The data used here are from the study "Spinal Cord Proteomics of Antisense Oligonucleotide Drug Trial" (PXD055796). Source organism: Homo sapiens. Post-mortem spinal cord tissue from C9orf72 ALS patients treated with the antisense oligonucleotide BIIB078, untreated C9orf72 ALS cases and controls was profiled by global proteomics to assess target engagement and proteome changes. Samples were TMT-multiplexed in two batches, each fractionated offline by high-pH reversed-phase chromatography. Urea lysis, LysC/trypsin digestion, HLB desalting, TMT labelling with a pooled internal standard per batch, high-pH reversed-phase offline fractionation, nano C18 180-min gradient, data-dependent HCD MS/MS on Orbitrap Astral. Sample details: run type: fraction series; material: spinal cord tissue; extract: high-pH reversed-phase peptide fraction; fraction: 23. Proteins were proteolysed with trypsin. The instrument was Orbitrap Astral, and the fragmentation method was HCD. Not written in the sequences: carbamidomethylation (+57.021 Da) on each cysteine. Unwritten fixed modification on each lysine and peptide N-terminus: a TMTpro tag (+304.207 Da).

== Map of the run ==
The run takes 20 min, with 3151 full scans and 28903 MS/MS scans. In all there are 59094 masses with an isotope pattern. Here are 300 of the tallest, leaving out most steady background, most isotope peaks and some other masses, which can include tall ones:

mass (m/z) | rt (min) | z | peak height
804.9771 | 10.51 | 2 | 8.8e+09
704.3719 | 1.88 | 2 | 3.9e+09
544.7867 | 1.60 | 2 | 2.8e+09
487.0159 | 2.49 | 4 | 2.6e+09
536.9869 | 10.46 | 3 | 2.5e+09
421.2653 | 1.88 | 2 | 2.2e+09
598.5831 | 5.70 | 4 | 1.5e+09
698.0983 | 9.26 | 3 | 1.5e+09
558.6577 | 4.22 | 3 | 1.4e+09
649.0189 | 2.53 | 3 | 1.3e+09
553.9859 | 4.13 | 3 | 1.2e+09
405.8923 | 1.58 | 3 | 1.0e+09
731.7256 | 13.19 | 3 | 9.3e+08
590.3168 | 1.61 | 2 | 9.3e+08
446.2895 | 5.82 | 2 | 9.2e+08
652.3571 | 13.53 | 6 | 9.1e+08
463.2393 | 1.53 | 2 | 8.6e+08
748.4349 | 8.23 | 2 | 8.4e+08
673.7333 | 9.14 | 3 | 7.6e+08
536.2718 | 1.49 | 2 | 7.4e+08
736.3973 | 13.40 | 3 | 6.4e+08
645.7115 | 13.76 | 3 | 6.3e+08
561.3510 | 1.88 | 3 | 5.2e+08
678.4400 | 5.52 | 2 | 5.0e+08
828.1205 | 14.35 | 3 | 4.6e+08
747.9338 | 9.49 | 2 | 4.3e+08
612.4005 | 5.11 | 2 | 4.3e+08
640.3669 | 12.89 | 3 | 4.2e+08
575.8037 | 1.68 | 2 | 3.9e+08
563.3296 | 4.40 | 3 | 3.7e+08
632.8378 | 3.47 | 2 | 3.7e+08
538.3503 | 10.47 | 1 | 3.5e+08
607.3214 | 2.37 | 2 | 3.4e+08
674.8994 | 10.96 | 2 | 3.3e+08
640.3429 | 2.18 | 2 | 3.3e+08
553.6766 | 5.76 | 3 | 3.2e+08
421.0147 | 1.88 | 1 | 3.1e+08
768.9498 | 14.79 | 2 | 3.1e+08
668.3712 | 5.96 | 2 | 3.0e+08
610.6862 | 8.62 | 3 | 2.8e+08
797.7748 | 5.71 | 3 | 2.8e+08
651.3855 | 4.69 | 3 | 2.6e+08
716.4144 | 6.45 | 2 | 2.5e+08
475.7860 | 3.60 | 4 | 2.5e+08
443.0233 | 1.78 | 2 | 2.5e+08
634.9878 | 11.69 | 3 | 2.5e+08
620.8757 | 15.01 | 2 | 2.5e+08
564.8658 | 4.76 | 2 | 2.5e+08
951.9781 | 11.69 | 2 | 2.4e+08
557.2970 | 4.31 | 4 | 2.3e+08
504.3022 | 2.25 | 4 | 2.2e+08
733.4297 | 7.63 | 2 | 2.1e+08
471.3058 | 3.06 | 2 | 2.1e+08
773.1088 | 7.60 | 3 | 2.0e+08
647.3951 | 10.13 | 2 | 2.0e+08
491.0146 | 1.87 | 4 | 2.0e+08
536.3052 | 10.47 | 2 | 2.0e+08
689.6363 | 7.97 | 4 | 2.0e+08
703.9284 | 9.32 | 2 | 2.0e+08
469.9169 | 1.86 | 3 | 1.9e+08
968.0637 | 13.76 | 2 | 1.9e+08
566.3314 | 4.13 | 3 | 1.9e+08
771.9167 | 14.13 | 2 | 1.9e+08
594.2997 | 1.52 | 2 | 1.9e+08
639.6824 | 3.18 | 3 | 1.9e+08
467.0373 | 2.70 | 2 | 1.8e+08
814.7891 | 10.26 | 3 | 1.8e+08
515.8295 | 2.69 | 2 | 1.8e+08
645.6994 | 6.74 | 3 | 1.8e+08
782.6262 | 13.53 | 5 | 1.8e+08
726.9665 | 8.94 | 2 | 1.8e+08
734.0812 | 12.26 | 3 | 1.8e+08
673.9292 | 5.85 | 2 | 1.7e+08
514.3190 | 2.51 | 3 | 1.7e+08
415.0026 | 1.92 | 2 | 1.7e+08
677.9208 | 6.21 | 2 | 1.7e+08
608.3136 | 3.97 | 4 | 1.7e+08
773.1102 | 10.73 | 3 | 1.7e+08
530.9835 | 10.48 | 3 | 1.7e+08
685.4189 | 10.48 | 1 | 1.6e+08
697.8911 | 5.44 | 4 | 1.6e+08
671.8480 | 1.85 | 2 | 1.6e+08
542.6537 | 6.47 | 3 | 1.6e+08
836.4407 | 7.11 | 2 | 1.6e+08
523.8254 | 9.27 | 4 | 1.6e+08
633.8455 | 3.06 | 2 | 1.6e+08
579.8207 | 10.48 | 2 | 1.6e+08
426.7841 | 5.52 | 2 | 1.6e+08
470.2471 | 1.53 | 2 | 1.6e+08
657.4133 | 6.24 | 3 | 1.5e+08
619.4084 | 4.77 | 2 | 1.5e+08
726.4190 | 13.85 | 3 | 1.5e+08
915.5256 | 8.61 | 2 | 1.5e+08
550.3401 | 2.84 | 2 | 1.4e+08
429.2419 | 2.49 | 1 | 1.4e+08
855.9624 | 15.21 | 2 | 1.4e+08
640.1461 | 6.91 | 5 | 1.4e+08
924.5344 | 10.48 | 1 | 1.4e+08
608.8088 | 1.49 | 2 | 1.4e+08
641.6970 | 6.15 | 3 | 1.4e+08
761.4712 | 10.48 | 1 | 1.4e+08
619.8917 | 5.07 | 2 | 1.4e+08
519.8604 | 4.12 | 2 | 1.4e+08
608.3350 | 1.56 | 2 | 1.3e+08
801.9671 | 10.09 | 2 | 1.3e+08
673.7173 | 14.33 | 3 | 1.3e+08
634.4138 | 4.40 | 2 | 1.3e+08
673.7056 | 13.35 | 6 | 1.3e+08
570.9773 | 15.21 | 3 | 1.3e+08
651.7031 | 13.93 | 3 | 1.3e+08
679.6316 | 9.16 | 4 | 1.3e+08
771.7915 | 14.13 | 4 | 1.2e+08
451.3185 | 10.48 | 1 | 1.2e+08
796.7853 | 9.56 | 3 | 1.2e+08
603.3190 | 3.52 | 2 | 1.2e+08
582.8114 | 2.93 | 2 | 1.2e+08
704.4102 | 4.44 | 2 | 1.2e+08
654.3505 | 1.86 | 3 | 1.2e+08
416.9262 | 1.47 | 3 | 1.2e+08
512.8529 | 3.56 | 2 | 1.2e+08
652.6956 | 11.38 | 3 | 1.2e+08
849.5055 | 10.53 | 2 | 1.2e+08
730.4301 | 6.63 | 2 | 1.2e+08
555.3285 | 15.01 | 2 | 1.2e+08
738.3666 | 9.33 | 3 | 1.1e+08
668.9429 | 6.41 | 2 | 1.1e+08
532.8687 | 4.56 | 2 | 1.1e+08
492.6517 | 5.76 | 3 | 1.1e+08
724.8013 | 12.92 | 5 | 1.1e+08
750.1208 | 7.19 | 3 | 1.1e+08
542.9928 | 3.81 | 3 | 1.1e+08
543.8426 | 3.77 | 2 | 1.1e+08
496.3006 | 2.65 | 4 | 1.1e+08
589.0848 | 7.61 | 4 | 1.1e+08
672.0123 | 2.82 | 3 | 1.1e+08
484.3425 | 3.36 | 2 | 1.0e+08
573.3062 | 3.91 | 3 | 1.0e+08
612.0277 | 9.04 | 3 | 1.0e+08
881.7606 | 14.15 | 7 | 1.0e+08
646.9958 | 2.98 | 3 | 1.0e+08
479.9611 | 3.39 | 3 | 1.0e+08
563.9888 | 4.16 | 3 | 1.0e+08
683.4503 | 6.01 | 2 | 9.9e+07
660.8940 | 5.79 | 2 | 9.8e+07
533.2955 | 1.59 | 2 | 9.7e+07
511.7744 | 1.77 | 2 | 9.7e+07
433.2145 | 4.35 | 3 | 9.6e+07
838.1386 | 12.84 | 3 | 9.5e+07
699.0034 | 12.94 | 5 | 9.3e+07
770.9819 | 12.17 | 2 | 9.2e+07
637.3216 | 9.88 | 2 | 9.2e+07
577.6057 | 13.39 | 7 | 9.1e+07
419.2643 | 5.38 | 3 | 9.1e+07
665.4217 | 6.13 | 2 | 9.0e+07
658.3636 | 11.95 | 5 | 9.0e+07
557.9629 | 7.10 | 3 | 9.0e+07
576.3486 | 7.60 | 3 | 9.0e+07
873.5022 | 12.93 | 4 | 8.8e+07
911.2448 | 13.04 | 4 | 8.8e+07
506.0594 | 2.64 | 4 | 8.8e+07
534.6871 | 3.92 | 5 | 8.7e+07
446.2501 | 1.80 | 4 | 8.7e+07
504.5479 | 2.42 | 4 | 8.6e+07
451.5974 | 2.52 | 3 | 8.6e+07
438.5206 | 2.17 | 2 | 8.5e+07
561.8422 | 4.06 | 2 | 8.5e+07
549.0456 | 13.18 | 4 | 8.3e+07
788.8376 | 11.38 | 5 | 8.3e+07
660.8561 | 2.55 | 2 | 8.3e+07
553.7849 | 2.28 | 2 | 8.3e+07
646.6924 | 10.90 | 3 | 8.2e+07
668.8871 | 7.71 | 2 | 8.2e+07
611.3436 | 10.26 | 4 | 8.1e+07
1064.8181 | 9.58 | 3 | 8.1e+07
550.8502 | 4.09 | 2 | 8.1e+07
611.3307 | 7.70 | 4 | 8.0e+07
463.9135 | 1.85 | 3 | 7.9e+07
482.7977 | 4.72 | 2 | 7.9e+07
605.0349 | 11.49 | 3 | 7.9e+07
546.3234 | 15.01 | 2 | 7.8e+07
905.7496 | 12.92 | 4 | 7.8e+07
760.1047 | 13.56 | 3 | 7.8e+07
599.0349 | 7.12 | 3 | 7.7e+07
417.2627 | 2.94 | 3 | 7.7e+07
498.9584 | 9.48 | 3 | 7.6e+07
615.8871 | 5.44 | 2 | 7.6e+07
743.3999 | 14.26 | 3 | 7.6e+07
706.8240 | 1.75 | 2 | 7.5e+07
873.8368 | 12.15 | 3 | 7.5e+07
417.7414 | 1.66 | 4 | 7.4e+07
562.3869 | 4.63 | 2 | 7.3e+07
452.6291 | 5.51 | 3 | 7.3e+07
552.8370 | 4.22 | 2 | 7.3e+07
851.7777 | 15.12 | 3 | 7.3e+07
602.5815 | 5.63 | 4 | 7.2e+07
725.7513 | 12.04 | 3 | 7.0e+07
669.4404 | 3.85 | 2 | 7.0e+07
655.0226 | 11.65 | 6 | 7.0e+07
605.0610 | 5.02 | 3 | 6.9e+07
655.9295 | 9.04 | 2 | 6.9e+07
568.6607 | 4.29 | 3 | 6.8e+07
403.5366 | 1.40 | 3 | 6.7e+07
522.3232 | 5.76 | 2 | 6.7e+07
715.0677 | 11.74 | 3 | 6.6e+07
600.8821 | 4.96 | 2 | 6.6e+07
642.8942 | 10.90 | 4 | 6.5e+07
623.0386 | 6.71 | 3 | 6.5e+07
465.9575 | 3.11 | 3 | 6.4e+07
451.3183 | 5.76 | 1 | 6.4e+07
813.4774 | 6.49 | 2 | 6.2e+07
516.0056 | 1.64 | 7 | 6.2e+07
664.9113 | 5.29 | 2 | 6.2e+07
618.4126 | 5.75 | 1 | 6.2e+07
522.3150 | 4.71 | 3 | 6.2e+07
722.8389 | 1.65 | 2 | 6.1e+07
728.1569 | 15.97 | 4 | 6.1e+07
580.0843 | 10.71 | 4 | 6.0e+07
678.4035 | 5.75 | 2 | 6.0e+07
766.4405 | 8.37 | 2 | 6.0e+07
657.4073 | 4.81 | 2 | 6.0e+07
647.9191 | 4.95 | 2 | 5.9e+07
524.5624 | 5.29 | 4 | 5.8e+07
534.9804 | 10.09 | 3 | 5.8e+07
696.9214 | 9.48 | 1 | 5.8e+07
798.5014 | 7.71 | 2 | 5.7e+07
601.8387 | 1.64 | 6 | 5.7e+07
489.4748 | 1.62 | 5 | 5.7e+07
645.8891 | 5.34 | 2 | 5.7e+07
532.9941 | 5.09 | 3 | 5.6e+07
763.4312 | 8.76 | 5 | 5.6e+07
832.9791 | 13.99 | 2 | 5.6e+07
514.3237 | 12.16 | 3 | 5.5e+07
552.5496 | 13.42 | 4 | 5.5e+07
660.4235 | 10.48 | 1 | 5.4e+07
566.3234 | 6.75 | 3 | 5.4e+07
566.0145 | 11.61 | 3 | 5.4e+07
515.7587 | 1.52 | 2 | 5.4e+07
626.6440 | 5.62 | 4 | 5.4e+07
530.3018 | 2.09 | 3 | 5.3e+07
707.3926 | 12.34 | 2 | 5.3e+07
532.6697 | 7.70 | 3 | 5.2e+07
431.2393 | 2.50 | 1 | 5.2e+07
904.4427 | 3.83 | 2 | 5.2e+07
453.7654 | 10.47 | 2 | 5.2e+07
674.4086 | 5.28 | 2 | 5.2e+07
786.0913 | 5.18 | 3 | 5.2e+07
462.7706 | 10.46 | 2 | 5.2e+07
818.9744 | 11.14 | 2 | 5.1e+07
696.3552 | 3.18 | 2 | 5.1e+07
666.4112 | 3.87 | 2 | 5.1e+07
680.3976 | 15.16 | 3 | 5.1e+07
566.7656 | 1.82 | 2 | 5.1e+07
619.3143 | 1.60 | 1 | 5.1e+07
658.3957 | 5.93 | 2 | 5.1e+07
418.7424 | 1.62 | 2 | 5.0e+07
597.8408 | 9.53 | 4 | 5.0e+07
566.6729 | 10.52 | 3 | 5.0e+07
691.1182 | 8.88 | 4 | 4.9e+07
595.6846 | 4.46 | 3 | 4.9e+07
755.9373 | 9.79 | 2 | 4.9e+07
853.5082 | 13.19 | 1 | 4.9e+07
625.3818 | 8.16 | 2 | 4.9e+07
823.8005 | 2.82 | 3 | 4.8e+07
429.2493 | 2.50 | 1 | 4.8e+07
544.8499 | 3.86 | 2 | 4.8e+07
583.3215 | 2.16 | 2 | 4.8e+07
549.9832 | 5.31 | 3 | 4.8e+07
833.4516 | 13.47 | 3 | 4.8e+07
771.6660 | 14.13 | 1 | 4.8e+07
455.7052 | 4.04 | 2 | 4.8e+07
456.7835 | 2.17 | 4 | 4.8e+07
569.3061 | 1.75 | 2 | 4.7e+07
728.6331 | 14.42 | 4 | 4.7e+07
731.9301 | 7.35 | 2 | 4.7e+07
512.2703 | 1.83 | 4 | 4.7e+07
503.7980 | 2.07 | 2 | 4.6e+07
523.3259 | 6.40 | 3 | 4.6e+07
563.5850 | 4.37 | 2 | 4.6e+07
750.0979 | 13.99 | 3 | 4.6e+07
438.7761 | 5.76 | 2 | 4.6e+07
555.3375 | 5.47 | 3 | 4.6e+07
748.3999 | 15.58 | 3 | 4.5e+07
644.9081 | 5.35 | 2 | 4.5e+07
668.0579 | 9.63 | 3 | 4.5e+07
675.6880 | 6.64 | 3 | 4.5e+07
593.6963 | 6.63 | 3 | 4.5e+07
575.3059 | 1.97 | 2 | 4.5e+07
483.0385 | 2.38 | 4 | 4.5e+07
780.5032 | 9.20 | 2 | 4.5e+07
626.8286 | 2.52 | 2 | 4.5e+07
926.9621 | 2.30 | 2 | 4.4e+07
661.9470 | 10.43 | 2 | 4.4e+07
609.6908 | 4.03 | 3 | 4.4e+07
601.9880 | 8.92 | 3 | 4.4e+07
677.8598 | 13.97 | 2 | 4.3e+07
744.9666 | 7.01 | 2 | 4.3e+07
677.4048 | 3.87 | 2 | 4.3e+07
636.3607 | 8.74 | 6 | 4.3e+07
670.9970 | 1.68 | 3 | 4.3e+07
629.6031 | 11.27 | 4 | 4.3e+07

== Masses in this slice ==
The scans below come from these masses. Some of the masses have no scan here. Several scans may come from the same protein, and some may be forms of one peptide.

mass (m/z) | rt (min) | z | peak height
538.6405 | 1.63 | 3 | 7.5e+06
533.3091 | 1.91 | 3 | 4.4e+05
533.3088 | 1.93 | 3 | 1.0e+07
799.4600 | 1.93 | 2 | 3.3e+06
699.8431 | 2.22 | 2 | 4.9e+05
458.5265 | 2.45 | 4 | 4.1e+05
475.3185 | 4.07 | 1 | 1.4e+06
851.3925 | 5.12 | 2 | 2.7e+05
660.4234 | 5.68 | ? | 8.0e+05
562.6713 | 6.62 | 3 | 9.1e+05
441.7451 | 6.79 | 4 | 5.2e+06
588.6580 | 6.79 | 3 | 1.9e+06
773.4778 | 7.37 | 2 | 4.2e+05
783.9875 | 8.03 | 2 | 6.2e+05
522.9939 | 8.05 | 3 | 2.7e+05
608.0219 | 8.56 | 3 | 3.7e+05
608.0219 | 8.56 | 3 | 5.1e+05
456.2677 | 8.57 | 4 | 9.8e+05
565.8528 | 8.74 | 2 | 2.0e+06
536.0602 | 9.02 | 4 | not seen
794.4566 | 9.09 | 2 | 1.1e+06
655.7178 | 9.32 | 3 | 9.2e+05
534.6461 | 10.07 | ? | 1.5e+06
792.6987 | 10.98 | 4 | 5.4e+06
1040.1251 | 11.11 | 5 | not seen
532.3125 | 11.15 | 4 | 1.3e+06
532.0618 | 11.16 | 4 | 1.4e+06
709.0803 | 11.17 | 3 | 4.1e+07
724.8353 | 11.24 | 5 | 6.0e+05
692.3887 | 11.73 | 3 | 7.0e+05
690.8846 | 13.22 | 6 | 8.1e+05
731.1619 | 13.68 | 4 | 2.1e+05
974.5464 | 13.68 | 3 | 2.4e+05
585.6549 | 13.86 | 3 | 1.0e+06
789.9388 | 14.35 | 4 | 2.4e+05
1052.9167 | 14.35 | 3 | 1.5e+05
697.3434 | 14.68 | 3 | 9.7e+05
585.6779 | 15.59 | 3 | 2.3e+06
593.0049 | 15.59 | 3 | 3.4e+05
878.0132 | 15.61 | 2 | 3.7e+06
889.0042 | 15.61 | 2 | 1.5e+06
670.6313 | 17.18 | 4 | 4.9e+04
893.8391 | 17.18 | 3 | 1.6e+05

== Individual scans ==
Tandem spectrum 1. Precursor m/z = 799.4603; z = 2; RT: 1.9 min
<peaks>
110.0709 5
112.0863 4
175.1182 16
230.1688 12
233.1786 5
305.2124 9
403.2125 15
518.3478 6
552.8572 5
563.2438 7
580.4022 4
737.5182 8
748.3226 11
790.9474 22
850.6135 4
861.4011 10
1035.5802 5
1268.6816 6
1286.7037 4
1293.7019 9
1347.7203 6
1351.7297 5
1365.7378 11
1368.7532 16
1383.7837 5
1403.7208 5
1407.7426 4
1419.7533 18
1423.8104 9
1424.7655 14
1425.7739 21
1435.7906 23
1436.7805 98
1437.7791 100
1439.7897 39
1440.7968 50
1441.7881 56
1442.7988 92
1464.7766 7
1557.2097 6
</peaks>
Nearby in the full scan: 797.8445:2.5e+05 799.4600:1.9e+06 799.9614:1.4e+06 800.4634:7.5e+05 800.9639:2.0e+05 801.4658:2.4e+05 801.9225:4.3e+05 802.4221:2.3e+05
Peptide: KIGQCPMR (0.90)
Ions assigned:
R-NH3 immonium 112.0863
y1 175.1182
tag ion 305.2124
y3 403.2125
b4^2 518.3478
y4 563.2438
b1 737.5182
y6 748.3226
prec-NH3^2 790.9474
b2 850.6135
y7 861.4011
b7 1423.8104

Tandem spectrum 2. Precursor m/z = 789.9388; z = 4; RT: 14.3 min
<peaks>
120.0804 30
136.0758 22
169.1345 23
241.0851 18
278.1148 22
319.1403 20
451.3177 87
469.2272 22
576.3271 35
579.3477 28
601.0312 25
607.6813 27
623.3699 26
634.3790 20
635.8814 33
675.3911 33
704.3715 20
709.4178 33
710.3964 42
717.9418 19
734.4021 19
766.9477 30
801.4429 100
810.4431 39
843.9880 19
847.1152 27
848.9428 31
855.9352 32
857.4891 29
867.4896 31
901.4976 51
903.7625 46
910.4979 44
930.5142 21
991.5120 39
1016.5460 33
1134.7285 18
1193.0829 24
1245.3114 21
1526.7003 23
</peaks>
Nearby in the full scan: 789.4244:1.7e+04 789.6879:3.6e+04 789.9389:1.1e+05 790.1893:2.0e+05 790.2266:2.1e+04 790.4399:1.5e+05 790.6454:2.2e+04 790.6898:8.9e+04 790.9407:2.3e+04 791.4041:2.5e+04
Peptide: AKYDAIFDSLSPVNGFLSGDK (0.90)
Ions assigned:
F immonium 120.0804
Y immonium 136.0758
int NGF 319.1403
y1 451.3177
b5^2 579.3477
y3 623.3699
b6^2 635.8814
y11-NH3^2 704.3715
b7^2 709.4178
y4 710.3964
b9-H2O^2 801.4429
b9^2 810.4431
b11-H2O^2 901.4976
b11^2 910.4979
y16-H2O^2 991.5120

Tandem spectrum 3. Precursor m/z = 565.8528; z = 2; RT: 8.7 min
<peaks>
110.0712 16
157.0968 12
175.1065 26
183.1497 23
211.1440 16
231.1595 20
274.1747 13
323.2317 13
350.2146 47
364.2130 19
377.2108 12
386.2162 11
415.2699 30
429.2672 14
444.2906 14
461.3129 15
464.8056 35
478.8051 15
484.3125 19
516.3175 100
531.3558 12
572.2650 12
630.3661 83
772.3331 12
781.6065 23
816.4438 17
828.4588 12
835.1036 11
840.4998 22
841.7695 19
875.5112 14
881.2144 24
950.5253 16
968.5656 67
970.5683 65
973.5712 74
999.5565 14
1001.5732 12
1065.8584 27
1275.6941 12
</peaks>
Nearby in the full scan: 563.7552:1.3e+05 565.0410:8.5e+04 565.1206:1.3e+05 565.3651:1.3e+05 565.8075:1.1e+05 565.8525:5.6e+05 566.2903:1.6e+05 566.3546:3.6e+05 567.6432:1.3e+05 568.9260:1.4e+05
Peptide: RWPIVGV (0.95)
Ions assigned:
y2-H2O 157.0968
y2 175.1065
y3 274.1747
b4^2 429.2672
b1 461.3129
b5^2 478.8051
y5 484.3125
b2-NH3 630.3661
b4-NH3 840.4998

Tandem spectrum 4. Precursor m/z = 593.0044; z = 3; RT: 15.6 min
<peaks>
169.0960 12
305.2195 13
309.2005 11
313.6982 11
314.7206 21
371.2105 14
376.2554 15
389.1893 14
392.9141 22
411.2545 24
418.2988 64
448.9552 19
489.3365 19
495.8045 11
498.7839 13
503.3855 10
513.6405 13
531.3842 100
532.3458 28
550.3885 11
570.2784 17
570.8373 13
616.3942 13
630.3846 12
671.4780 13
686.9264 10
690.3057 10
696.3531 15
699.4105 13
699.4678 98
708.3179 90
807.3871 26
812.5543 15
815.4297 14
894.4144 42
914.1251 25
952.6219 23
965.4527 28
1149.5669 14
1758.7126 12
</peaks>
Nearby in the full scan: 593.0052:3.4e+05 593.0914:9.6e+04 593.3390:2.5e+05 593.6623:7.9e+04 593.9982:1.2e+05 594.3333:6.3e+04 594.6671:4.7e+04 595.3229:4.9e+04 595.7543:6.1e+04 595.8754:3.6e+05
Peptide: LLPALASVPALPSDS with a sodium ion in place of a proton (+21.982 Da) (unlocalised) (0.90)
Ions assigned:
int PA 169.0960
b1 418.2988
a2 503.3855
b2 531.3842
a4 671.4780
y7-H2O 690.3057
b4 699.4678
y7 708.3179
y8 807.3871
b5 812.5543
y9 894.4144
b7-H2O 952.6219
y10 965.4527
y12 1149.5669

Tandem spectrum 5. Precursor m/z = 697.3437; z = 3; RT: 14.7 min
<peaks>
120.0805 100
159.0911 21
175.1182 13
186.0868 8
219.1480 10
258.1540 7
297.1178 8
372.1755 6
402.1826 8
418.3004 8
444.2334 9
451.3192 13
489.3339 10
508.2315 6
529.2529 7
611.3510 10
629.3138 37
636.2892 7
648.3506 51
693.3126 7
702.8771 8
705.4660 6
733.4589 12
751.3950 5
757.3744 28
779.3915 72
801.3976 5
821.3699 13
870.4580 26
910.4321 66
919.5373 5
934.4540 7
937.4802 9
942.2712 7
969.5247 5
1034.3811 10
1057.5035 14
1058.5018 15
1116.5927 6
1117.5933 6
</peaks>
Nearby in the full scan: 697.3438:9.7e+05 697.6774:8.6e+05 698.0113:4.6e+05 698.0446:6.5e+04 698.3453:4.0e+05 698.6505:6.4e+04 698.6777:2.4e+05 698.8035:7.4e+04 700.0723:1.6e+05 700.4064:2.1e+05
Peptide: IDDMMFVLQGQWM[Oxidation]R (0.99)
Ions assigned:
F immonium 120.0805
W immonium 159.0911
y1 175.1182
int QG 186.0868
y2-CH4SO 258.1540
b1 418.3004
y3-CH4SO 444.2334
y3 508.2315
y5-CH4SO 629.3138
y4 636.2892
b3 648.3506
y5 693.3126
a4 751.3950
y6-CH4SO 757.3744
b4 779.3915
y6 821.3699
y7-CH4SO 870.4580
b5 910.4321
y7 934.4540
y8-CH4SO 969.5247
b6 1057.5035
b6 isotope 1058.5018
y9-CH4SO 1116.5927
y9-CH4SO isotope 1117.5933

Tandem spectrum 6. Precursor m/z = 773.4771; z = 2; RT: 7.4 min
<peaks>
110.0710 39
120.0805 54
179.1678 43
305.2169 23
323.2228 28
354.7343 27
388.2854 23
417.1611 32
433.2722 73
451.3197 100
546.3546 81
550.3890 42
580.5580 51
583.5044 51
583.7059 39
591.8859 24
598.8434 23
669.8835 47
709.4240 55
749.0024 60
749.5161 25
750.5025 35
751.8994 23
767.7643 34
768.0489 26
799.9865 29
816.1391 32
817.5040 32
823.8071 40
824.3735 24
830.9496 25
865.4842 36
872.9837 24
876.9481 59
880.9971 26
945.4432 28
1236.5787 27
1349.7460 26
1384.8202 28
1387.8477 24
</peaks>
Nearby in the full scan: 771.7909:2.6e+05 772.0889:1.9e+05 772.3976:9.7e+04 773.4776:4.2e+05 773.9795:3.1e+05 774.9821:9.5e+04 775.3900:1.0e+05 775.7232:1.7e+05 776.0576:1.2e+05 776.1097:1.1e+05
Peptide: QLYSSLVK (0.99)
Ions assigned:
b1 433.2722
y1 451.3197
b2 546.3546
y2 550.3890
b3 709.4240
y4 750.5025

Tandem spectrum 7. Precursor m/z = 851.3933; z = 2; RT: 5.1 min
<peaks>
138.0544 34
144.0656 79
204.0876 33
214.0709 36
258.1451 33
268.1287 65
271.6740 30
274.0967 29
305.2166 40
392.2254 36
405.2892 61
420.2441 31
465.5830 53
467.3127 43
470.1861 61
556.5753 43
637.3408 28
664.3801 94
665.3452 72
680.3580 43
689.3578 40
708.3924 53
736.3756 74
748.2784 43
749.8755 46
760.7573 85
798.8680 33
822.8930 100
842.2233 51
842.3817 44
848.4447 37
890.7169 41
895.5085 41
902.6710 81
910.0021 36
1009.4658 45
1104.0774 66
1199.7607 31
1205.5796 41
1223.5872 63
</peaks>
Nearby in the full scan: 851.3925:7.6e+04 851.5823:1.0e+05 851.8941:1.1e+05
Peptide: DSASAPSTDSMELS (0.90)
Ions assigned:
tag ion 305.2166
b1 420.2441
b4 665.3452
b5 736.3756
prec-H2O^2 842.3817
b10-H2O 1205.5796
b10 1223.5872

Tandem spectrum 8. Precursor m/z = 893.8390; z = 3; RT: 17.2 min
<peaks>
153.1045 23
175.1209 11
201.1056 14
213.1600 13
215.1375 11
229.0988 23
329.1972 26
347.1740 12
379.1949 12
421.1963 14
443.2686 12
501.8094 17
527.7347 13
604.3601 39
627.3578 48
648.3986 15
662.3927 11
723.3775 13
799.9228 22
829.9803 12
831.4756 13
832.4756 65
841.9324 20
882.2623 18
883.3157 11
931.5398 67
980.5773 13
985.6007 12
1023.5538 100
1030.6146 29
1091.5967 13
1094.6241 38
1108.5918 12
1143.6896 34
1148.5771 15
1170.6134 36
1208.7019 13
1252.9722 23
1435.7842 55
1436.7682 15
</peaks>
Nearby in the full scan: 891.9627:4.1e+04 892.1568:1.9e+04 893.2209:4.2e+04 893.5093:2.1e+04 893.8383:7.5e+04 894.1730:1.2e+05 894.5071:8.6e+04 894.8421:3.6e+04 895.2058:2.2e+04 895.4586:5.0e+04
Peptide: ALDLDVVLTPMLAPALDLNAPGR (0.90)
Ions assigned:
y1 175.1209
int PM-CO 201.1056
int VL 213.1600
int LT 215.1375
int PM 229.0988
y3 329.1972
b3 604.3601
y6 627.3578
b5 832.4756
b6 931.5398
y10 1023.5538
b7 1030.6146
b8 1143.6896
y14 1435.7842

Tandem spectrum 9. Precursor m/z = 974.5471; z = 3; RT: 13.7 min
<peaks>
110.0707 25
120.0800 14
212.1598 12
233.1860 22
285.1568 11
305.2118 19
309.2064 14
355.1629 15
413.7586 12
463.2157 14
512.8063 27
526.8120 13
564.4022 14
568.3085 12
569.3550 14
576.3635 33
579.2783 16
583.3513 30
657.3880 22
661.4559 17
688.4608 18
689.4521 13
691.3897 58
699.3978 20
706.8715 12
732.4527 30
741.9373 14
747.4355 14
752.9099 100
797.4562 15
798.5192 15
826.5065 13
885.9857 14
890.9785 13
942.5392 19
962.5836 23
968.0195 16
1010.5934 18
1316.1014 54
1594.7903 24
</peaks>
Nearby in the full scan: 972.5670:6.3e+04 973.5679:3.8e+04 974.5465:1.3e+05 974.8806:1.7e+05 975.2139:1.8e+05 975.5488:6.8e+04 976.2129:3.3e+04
Peptide: GITLHPELFSIDNGLLTPTM[Oxidation]K (0.90)
Ions assigned:
H immonium 110.0707
F immonium 120.0800
int NGL 285.1568
tag ion 305.2118
b5^2 413.7586
int FSID 463.2157
b7^2 526.8120
b3 576.3635
b8^2 583.3513
a4 661.4559
b4 689.4521
b10-H2O^2 691.3897
y3 699.3978
y4-CH4SO 732.4527
y11-H2O^2 752.9099
a5 798.5192
b5 826.5065
b14-H2O^2 890.9785
y6 1010.5934

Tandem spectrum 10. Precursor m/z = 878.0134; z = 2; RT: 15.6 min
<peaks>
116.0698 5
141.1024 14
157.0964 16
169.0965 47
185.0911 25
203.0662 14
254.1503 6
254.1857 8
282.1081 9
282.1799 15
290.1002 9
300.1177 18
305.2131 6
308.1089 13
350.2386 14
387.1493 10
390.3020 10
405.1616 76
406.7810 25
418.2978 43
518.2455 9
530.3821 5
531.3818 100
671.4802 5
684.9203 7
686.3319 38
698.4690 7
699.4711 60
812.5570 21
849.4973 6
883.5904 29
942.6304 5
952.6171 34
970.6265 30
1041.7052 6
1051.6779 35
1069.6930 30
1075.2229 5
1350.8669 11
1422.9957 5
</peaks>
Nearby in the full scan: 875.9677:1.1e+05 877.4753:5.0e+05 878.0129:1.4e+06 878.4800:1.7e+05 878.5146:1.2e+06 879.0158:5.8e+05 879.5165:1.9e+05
Relative to scan 4, this peptide measures about 21.98 Da lighter. The peaks in common include that scan's b1, b2, b4 and b5. Shifted by that mass: scan 4's y7 to 686.3319.
Peptide: LLPALASVPALPSDS (0.99)
Ions assigned:
int PA-CO 141.1024
int PS-CO 157.0964
int PA 169.0965
int PS 185.0911
y2-H2O 203.0662
int PSD-H2O 282.1081
int LPA 282.1799
y3-H2O 290.1002
int PSD 300.1177
tag ion 305.2131
y3 308.1089
y4-H2O 387.1493
a1 390.3020
y4 405.1616
b1 418.2978
y5 518.2455
b2 531.3818
a4 671.4802
y7 686.3319
b4 699.4711
b5 812.5570
b6 883.5904
a7 942.6304
b7-H2O 952.6171
b7 970.6265
a8 1041.7052
b8-H2O 1051.6779
b8 1069.6930
b11 1350.8669

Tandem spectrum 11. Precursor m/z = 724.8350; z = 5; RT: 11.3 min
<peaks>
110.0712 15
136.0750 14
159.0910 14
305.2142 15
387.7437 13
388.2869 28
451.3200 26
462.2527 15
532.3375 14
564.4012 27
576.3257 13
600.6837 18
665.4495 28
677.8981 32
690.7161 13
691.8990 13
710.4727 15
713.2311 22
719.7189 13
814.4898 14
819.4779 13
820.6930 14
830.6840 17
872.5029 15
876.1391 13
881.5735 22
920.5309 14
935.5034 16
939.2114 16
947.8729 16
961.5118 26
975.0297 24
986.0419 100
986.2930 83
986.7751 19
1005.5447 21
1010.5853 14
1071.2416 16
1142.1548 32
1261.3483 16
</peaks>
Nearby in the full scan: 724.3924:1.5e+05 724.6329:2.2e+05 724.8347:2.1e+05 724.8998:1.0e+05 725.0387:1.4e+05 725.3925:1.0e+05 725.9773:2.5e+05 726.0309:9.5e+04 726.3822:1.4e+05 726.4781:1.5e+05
Peptide: QVASMTKPTTIIEKN[Deamidated]GDILTLK at M+1 (0.75)
Ions assigned:
tag ion 305.2142
y1 451.3200
b2 532.3375
y2 564.4012
y3 665.4495
b7^2 677.8981
b14^3 814.4898
b18^3 947.8729

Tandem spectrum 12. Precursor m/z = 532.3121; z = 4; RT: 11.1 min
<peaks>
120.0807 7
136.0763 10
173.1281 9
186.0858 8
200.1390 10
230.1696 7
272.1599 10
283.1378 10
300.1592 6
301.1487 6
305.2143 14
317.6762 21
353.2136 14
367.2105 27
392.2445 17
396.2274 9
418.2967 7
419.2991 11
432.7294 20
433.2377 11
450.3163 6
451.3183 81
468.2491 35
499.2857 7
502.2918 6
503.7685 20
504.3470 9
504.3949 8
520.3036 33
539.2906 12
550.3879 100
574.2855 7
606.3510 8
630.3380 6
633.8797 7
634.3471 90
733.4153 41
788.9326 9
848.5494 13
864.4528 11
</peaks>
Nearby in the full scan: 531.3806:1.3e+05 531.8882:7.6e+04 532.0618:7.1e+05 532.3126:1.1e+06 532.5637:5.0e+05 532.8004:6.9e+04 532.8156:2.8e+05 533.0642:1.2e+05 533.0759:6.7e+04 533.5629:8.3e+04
Peptide: SQNVMAAASIANIVK at M+1 (0.99)
Ions assigned:
int AN 186.0858
int ASI 272.1599
int AAAS 301.1487
tag ion 305.2143
b1 392.2445
y1 451.3183
b2-H2O 502.2918
b2 520.3036
y2 550.3879
a3 606.3510
b3 634.3471
b4 733.4153
y5 848.5494
b5 864.4528

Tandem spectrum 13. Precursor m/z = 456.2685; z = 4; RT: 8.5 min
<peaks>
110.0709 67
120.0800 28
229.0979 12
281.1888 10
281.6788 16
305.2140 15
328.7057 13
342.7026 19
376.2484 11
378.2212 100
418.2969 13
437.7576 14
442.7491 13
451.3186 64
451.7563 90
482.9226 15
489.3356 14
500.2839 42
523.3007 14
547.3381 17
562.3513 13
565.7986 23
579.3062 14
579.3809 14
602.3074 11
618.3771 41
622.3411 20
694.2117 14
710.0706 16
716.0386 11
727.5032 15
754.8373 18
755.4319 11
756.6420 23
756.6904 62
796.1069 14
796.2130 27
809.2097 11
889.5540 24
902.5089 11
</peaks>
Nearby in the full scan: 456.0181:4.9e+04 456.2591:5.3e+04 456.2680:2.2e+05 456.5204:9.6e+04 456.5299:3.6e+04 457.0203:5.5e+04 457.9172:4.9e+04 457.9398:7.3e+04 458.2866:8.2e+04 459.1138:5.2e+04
Peptide: ALEHFPMLQK (0.99)
Ions assigned:
H immonium 110.0709
F immonium 120.0800
int PM 229.0979
y2-NH3^2 281.6788
tag ion 305.2140
b1 376.2484
b4^2 378.2212
b5-H2O^2 442.7491
y1 451.3186
b5^2 451.7563
b2 489.3356
b6^2 500.2839
y2-NH3 562.3513
b7^2 565.7986
y2 579.3809
b3 618.3771
b8^2 622.3411
b4 755.4319
b5 902.5089

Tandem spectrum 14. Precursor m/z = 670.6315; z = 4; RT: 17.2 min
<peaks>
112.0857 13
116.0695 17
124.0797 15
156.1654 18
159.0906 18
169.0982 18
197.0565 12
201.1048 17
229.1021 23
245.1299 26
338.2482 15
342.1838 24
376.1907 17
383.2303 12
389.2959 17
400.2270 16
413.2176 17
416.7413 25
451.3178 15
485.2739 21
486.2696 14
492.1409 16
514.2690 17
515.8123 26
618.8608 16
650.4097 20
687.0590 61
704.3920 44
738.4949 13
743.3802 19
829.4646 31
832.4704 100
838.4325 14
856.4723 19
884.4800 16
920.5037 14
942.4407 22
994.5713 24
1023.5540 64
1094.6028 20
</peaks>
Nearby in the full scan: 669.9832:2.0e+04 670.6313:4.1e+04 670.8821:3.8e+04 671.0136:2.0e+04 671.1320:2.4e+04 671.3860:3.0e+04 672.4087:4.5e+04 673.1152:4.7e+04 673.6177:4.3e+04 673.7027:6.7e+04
Peptide: ALDLDVVLTPMLAPALDLNAPGR (0.60)
Ions assigned:
R-NH3 immonium 112.0857
int PML 342.1838
y4 400.2270
int PMLA 413.2176
y5 514.2690
b5 832.4704
y8-NH3 838.4325
y10 1023.5540
y11 1094.6028

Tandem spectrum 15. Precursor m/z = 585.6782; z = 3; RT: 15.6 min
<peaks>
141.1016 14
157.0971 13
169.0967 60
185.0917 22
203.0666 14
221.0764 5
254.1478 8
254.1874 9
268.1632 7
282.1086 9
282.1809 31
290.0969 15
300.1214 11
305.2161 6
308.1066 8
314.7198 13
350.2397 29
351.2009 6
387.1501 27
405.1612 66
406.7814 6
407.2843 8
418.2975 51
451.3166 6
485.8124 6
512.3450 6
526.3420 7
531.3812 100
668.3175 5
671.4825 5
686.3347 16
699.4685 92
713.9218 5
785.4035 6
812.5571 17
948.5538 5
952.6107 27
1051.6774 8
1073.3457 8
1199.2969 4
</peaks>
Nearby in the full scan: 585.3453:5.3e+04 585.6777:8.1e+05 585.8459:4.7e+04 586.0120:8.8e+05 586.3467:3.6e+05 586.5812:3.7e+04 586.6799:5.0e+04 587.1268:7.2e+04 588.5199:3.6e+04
The same neutral mass as scan 10, in a different charge state and at about the same time. Recurring here: that scan's b1, b2, b4, b5, y3, y4 and y7.
Peptide: LLPALASVPALPSDS (0.99)
Ions assigned:
int PA-CO 141.1016
int PS-CO 157.0971
int PA 169.0967
int PS 185.0917
y2-H2O 203.0666
y2 221.0764
int VPA 268.1632
int LPA 282.1809
y3-H2O 290.0969
tag ion 305.2161
y3 308.1066
y4-H2O 387.1501
y4 405.1612
b1 418.2975
b2 531.3812
y7-H2O 668.3175
y7 686.3347
b4 699.4685
y8 785.4035
b5 812.5571
b7-H2O 952.6107
b8-H2O 1051.6774

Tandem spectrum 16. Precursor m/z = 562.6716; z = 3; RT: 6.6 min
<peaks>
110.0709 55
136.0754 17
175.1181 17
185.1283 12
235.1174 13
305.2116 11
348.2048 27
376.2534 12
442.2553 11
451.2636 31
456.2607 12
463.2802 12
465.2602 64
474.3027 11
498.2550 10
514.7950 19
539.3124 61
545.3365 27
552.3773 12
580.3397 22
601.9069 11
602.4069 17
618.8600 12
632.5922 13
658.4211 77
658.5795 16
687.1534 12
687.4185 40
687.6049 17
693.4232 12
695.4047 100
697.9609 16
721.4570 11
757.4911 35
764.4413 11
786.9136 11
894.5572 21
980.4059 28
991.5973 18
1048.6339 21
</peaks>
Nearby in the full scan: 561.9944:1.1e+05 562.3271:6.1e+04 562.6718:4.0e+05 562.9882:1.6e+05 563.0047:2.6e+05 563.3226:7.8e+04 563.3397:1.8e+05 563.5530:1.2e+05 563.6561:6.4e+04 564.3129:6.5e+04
Peptide: AYVGPHVLAVVTR (0.99)
Ions assigned:
H immonium 110.0709
Y immonium 136.0754
y1 175.1181
int LA 185.1283
int PH 235.1174
tag ion 305.2116
b1 376.2534
b6-H2O^2 456.2607
b6^2 465.2602
y4 474.3027
b7^2 514.7950
b2 539.3124
y5 545.3365
y6 658.4211
b4 695.4047
y7 757.4911
y8 894.5572
y9 991.5973
y10 1048.6339

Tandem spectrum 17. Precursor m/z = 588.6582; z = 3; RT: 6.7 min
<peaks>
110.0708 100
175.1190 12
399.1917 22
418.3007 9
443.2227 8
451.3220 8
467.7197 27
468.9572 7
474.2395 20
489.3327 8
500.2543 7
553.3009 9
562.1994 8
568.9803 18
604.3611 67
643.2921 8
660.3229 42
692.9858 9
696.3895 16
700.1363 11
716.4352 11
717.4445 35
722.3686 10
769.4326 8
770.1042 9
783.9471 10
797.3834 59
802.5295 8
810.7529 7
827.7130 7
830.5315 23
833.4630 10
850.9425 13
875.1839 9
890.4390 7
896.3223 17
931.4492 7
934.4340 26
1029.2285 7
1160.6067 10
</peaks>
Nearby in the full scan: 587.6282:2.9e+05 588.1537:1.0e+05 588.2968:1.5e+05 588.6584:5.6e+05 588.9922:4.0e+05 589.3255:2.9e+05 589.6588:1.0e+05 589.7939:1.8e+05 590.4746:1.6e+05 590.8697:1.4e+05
Peptide: LADIIHHWNANR (0.99)
Ions assigned:
H immonium 110.0708
y1 175.1190
y6^2 399.1917
b1 418.3007
y7^2 467.7197
y4 474.2395
b2 489.3327
b3 604.3611
y5-NH3 643.2921
y5 660.3229
b4 717.4445
y6 797.3834
a5 802.5295
b5 830.5315
y7 934.4340
y9 1160.6067

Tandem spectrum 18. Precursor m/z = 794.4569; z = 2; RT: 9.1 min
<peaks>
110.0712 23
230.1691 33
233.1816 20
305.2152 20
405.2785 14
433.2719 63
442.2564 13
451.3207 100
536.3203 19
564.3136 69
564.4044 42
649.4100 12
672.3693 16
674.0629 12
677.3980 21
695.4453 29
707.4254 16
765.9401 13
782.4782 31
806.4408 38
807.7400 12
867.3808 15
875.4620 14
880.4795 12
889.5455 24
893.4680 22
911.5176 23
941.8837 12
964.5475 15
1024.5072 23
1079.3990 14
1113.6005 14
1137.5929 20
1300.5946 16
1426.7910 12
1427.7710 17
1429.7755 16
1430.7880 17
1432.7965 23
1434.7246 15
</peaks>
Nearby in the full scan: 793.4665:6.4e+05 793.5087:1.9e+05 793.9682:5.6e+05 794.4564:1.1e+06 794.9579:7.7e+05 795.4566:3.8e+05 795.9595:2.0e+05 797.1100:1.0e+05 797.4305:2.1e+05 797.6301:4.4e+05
Peptide: IDLCSMLK (0.90)
Ions assigned:
tag ion 305.2152
y1 451.3207
y2 564.4044
y3 695.4453
y4 782.4782
b4 806.4408
b5-H2O 875.4620
b5 893.4680
b6 1024.5072
b7 1137.5929

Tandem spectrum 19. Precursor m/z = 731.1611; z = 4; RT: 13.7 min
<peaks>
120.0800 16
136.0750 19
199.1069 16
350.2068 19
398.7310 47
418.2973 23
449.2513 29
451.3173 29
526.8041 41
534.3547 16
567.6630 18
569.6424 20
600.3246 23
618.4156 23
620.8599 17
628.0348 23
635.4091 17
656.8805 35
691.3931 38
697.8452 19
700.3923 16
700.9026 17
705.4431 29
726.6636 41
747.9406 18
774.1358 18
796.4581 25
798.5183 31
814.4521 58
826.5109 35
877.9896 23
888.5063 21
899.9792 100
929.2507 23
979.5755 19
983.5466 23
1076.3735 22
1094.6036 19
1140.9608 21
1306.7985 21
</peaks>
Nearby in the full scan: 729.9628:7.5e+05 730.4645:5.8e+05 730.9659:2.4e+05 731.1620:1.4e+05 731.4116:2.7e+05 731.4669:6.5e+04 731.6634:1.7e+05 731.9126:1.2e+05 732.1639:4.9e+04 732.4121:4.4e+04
Peptide: GITLHPELFSIDNGLLTPTM[Oxidation]K (0.98)
Ions assigned:
F immonium 120.0800
int TP 199.1069
y3^2 350.2068
y4^2 398.7310
y5^2 449.2513
y1 451.3173
b7^2 526.8041
y2-CH4SO 534.3547
b9^2 656.8805
b10-H2O^2 691.3931
b10^2 700.3923
prec-H2O^4 726.6636
b11-H2O^2 747.9406
y4 796.4581
a5 798.5183
b12^2 814.4521
b5 826.5109
b14^2 899.9792

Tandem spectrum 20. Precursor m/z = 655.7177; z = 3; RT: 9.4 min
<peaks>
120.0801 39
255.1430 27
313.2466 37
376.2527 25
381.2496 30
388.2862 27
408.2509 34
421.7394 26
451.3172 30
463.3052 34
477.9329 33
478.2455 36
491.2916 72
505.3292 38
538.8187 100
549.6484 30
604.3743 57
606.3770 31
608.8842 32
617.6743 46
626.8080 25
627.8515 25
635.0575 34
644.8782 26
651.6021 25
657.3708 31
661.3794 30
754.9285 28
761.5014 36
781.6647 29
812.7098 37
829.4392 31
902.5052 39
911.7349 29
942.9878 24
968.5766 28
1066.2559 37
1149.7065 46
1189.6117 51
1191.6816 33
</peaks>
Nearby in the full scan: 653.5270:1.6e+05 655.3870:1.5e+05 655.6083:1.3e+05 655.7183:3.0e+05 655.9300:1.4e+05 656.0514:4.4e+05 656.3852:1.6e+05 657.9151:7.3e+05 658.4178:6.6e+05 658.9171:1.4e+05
Peptide: WIGLDLSN[Deamidated]GKPR (0.65)
Ions assigned:
y2-NH3 255.1430
y4^2 381.2496
b1 491.2916
y7^2 538.8187
b2 604.3743
y4 761.5014

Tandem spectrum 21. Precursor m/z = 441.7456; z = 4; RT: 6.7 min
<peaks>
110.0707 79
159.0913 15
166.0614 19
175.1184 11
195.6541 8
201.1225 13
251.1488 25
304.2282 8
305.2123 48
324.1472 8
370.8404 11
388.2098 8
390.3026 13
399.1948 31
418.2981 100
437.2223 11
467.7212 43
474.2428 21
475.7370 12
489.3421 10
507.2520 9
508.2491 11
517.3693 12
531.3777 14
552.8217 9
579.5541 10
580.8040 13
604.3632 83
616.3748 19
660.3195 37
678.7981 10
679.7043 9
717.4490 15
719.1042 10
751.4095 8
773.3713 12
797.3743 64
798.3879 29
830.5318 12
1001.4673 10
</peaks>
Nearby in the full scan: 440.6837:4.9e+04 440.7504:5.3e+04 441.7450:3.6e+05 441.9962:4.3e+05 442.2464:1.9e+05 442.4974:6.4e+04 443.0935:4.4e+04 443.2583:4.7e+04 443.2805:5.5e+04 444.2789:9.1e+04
The same neutral mass as scan 17, in a different charge state and at about the same time. Recurring here: scan 17's b4, b5, y1, y4, y5, y6, y6^2 and y7^2.
Peptide: LADIIHHWNANR (0.99)
Ions assigned:
H immonium 110.0707
W immonium 159.0913
y1 175.1184
int IH 251.1488
tag ion 305.2123
int HW 324.1472
int IHH 388.2098
a1 390.3026
y6^2 399.1948
b1 418.2981
y7^2 467.7212
y4 474.2428
b2 489.3421
b7^2 552.8217
y9^2 580.8040
b3 604.3632
y5 660.3195
b4 717.4490
y6 797.3743
b5 830.5318

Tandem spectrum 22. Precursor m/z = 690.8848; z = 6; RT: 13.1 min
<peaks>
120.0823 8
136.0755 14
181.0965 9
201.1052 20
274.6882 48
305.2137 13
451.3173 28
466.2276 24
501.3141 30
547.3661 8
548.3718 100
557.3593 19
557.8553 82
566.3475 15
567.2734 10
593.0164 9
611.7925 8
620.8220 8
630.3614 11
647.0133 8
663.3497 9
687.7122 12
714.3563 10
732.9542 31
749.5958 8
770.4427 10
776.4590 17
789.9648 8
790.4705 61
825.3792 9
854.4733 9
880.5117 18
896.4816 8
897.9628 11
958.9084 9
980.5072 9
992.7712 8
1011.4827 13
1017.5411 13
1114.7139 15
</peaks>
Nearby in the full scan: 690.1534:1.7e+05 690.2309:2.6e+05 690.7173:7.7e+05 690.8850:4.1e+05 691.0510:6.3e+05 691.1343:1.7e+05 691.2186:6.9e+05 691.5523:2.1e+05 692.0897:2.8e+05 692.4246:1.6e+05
Peptide: KYTLPPGVDPTQVSSSLSPEGTLTVEAPMPK at M+1 (0.60)
Ions assigned:
Y immonium 136.0755
y2^2 274.6882
tag ion 305.2137
y1 451.3173
int PPGVD 466.2276
b3^2 501.3141
y2 548.3718
b4^2 557.8553
int PGVDPT 567.2734
prec-H2O^6 687.7122
b8^2 732.9542
y4 776.4590
b9^2 790.4705
b11-H2O^2 880.5117
b4 1114.7139

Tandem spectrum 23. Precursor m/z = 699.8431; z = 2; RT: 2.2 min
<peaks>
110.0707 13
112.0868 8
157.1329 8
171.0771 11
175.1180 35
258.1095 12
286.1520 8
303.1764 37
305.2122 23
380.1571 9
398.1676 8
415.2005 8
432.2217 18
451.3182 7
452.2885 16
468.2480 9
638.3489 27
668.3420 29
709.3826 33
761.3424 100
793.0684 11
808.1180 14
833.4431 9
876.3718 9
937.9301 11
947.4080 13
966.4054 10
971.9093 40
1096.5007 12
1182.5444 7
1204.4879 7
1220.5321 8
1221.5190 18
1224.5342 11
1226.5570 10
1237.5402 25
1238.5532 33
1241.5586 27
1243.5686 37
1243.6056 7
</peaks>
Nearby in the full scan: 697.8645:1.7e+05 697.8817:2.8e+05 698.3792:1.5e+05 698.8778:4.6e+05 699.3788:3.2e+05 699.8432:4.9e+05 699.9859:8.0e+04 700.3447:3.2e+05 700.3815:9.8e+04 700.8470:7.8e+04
Peptide: FADAEEEQR (0.99)
Ions assigned:
R-NH3 immonium 112.0868
y1 175.1180
int EQ 258.1095
y2-NH3 286.1520
y2 303.1764
tag ion 305.2122
y3-NH3 415.2005
y3 432.2217
b1 452.2885
b3 638.3489
b4 709.3826
y6 761.3424
y7 876.3718
y8 947.4080
b7 1096.5007

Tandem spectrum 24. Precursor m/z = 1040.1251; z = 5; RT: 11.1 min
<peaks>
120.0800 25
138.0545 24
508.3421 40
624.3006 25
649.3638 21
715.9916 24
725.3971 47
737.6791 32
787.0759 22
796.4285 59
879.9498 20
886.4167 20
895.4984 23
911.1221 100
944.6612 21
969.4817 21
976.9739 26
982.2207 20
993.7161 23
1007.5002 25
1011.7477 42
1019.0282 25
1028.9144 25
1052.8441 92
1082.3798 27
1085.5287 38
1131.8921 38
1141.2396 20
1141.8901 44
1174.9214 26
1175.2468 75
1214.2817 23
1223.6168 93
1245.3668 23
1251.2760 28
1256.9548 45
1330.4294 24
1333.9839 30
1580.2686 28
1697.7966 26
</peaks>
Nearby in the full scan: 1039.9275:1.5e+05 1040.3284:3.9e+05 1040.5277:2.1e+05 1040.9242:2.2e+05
Peptide: CLATPCHTSGHICYFVSKPGGSEPPAVFTGDTLFVAGCGK at M+1 (0.60)
Ions assigned:
F immonium 120.0800
y2 508.3421
b3 649.3638
y4 725.3971
y5 796.4285
y14-NH3^2 879.9498
y6 895.4984
b6 1007.5002

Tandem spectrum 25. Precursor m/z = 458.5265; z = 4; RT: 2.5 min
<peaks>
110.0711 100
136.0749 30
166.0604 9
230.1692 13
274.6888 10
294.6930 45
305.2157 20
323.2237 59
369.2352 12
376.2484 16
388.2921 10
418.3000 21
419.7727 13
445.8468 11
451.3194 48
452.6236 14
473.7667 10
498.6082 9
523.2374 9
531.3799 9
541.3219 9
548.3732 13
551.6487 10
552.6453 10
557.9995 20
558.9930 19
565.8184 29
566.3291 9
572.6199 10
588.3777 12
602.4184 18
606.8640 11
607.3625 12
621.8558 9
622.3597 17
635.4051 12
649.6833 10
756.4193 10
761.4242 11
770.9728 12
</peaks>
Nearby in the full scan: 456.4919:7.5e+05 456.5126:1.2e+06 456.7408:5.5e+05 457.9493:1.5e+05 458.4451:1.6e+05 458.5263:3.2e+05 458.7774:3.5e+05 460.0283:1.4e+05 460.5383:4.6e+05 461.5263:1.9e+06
Peptide: no confident match

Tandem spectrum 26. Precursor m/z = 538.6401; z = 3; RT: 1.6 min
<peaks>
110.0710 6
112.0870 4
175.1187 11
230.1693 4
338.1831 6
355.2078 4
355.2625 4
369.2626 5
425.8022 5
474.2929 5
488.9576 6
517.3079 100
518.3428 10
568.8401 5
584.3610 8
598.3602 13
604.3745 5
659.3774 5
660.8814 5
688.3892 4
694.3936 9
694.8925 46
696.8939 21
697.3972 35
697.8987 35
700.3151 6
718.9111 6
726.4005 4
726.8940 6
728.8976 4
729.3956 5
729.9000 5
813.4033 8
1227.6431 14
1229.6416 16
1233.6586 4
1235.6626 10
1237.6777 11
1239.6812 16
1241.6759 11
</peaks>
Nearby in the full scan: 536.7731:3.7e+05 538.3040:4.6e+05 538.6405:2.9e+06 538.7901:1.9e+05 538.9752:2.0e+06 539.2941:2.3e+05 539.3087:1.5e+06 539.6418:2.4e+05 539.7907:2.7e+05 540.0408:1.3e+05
Peptide: KIGQCPM[Oxidation]R (0.90)
Ions assigned:
R-NH3 immonium 112.0870
y1 175.1187
y3-CH4SO 355.2078
b1^2 369.2626
b2^2 425.8022
prec-CH4SO^3 517.3079
b4^2 518.3428
b5^2 598.3602
y6-CH4SO 700.3151
y7-CH4SO 813.4033

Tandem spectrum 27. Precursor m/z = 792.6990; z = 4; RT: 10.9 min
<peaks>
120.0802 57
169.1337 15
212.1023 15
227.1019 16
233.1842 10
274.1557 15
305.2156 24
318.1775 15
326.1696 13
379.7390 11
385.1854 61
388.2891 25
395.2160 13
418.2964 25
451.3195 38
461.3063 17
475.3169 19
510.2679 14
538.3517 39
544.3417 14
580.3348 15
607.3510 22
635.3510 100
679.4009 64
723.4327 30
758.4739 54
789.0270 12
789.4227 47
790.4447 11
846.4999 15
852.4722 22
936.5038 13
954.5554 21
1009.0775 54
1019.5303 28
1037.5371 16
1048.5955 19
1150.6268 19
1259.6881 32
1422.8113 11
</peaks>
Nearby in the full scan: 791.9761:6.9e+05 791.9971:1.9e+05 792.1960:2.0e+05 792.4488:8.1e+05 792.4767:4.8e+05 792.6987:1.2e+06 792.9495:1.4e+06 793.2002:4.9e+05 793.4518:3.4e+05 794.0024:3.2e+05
Peptide: not identified

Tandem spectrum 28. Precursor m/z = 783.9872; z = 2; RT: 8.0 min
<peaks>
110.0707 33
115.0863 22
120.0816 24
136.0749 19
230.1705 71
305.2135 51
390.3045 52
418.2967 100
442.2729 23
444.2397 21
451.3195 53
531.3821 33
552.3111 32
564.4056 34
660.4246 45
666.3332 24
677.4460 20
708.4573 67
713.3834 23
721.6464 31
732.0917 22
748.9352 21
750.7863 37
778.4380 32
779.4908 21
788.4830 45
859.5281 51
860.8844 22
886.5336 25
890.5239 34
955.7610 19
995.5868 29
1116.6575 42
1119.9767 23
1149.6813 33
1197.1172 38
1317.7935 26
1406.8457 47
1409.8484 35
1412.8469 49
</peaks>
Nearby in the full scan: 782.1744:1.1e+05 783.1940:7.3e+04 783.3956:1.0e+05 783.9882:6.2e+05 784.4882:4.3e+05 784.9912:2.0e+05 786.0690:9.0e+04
Peptide: LLEQAGSLK (0.99)
Ions assigned:
tag ion 305.2135
a1 390.3045
b1 418.2967
y1 451.3195
b2 531.3821
y2 564.4056
b3 660.4246
y4 708.4573
y5 779.4908
b4 788.4830
b5 859.5281
y6-NH3 890.5239
b8 1116.6575
y8 1149.6813

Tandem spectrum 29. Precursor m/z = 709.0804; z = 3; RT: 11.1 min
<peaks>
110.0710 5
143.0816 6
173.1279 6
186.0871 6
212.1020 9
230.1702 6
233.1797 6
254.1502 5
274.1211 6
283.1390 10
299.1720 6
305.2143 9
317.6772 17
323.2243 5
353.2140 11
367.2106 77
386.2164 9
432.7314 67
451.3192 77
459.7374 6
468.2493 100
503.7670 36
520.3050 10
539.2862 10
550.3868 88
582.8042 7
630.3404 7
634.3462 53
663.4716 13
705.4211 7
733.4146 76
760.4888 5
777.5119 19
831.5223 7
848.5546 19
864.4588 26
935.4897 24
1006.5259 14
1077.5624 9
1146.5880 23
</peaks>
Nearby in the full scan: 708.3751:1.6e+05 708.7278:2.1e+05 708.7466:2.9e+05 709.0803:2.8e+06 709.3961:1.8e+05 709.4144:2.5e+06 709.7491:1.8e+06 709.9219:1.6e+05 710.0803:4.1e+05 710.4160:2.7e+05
Peptide: SQNVMAAASIANIVK (0.99)
Ions assigned:
int AA 143.0816
int AN 186.0871
int MAA 274.1211
int IAN 299.1720
tag ion 305.2143
y1 451.3192
b2 520.3050
y2 550.3868
b3 634.3462
y3 663.4716
a4 705.4211
b4 733.4146
y4-NH3 760.4888
y4 777.5119
y5-NH3 831.5223
y5 848.5546
b5 864.4588
b6 935.4897
b7 1006.5259
b8 1077.5624
b9-H2O 1146.5880

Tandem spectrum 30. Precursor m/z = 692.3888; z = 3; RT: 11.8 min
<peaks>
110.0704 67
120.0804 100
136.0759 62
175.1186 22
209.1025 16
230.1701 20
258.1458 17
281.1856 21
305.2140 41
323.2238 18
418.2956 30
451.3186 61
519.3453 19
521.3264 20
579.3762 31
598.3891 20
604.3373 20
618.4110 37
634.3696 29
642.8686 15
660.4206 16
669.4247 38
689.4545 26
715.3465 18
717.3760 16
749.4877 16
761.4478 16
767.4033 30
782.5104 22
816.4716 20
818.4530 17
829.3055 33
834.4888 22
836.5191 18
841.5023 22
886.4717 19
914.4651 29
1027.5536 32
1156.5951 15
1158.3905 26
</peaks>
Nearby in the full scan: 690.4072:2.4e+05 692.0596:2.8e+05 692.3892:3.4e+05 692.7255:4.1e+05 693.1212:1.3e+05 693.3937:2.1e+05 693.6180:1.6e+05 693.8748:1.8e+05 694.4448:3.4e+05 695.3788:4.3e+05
Peptide: NGAGYFLEHLAFK (0.99)
Ions assigned:
H immonium 110.0704
F immonium 120.0804
Y immonium 136.0759
tag ion 305.2140
y1 451.3186
y2 598.3891
b4 604.3373
y3 669.4247
b5 767.4033
y4 782.5104
a6 886.4717
b6 914.4651
b7 1027.5536
b8 1156.5951

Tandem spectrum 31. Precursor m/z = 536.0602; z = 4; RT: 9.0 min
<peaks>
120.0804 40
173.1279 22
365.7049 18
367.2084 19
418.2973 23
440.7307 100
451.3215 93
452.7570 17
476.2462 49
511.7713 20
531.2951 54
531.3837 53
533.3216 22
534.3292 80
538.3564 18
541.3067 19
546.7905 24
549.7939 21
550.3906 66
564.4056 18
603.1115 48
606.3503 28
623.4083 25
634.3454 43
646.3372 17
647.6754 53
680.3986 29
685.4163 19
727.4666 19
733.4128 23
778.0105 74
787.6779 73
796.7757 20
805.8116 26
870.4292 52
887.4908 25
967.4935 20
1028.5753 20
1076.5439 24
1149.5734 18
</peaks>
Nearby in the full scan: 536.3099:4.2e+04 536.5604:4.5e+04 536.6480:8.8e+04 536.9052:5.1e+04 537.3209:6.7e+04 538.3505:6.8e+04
Relative to scan 29, this peptide measures about 15.99 Da heavier. Recurring here: that scan's b3, b4, y1 and y2.
Peptide: SQNVM[Oxidation]AAASIANIVK (0.90)
Ions assigned:
y1 451.3215
y2 550.3906
a3 606.3503
b3 634.3454
b4 733.4128
b6-CH4SO 887.4908
b8-NH3 1076.5439

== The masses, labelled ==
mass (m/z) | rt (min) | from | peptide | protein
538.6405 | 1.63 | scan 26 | KIGQCPM[Oxidation]R | CRYL1
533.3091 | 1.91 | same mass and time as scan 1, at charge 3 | KIGQCPMR | CRYL1
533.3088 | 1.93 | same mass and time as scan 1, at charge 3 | KIGQCPMR | CRYL1
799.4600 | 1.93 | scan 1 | KIGQCPMR | CRYL1
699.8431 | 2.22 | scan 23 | FADAEEEQR | NSF
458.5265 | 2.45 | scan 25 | unassigned | -
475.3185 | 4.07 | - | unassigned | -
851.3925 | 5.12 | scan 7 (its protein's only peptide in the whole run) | DSASAPSTDSMELS | CAND2 (rests on one peptide)
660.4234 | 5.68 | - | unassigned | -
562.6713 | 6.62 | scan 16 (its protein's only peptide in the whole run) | AYVGPHVLAVVTR | ATP13A2 (rests on one peptide)
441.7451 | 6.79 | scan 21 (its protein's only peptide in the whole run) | LADIIHHWNANR | AFDN (rests on one peptide)
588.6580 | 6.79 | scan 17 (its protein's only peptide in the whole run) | LADIIHHWNANR | AFDN (rests on one peptide)
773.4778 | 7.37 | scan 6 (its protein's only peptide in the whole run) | QLYSSLVK | PDE4DIP (rests on one peptide)
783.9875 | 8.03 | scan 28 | LLEQAGSLK | CRYL1
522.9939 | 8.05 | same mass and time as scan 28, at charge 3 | LLEQAGSLK | CRYL1
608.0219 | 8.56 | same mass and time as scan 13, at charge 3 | ALEHFPMLQK | GPD2
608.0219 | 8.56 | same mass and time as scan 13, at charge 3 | ALEHFPMLQK | GPD2
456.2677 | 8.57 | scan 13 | ALEHFPMLQK | GPD2
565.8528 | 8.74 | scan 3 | RWPIVGV | GPD2
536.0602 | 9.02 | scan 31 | SQNVM[Oxidation]AAASIANIVK | TCP1
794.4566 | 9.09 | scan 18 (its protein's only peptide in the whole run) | IDLCSMLK | AKAP7 (rests on one peptide)
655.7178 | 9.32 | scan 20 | WIGLDLSN[Deamidated]GKPR (uncertain) | TCP1, if the peptide is right
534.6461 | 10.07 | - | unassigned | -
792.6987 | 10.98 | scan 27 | unassigned | -
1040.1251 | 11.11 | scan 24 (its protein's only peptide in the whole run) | CLATPCHTSGHICYFVSKPGGSEPPAVFTGDTLFVAGCGK at M+1 (uncertain) | HAGH, if the peptide is right (rests on one peptide)
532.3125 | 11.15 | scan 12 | SQNVMAAASIANIVK at M+1 | TCP1
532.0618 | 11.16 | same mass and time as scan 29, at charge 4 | SQNVMAAASIANIVK | TCP1
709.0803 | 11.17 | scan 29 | SQNVMAAASIANIVK | TCP1
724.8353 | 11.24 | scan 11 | QVASMTKPTTIIEKN[Deamidated]GDILTLK at M+1 (uncertain) | FABP3, if the peptide is right
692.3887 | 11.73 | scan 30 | NGAGYFLEHLAFK | UQCRC1
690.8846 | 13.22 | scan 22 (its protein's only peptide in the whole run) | KYTLPPGVDPTQVSSSLSPEGTLTVEAPMPK at M+1 (uncertain) | HSPB1, if the peptide is right (rests on one peptide)
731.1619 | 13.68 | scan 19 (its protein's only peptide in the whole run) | GITLHPELFSIDNGLLTPTM[Oxidation]K | ACSL1 (rests on one peptide)
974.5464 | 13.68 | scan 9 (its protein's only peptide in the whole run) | GITLHPELFSIDNGLLTPTM[Oxidation]K | ACSL1 (rests on one peptide)
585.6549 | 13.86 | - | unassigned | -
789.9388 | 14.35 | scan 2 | AKYDAIFDSLSPVNGFLSGDK | EPS15
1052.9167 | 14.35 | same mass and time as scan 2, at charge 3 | AKYDAIFDSLSPVNGFLSGDK | EPS15
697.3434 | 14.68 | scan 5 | IDDMMFVLQGQWM[Oxidation]R | UQCRC1
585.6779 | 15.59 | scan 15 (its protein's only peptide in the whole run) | LLPALASVPALPSDS | ACY1 (rests on one peptide)
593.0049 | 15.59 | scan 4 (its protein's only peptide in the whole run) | LLPALASVPALPSDS with a sodium ion in place of a proton (+21.982 Da) (unlocalised) | ACY1 (rests on one peptide)
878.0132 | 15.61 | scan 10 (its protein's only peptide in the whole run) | LLPALASVPALPSDS | ACY1 (rests on one peptide)
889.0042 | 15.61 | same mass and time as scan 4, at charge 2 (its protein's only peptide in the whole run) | LLPALASVPALPSDS with a sodium ion in place of a proton (+21.982 Da) (unlocalised) | ACY1 (rests on one peptide)
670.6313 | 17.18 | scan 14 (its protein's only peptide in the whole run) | ALDLDVVLTPMLAPALDLNAPGR (uncertain) | FAAH, if the peptide is right (rests on one peptide)
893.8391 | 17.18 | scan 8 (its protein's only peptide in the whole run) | ALDLDVVLTPMLAPALDLNAPGR | FAAH (rests on one peptide)

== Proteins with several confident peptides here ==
- Scans 1, 26 and 28: 2 peptides of Lambda-crystallin homolog (CRYL1, Q9Y2S2). These scans cover residues 55-63 and 178-185 of its 319 residues.
- Scans 3 and 13: 2 peptides of Glycerol-3-phosphate dehydrogenase, mitochondrial (GPD2, P43304). These scans cover residues 200-209 and 518-524 of its 727 residues.
- Scans 5 and 30: 2 peptides of Cytochrome b-c1 complex subunit 1, mitochondrial (UQCRC1, P31930). These scans cover residues 87-99 and 365-378 of its 480 residues.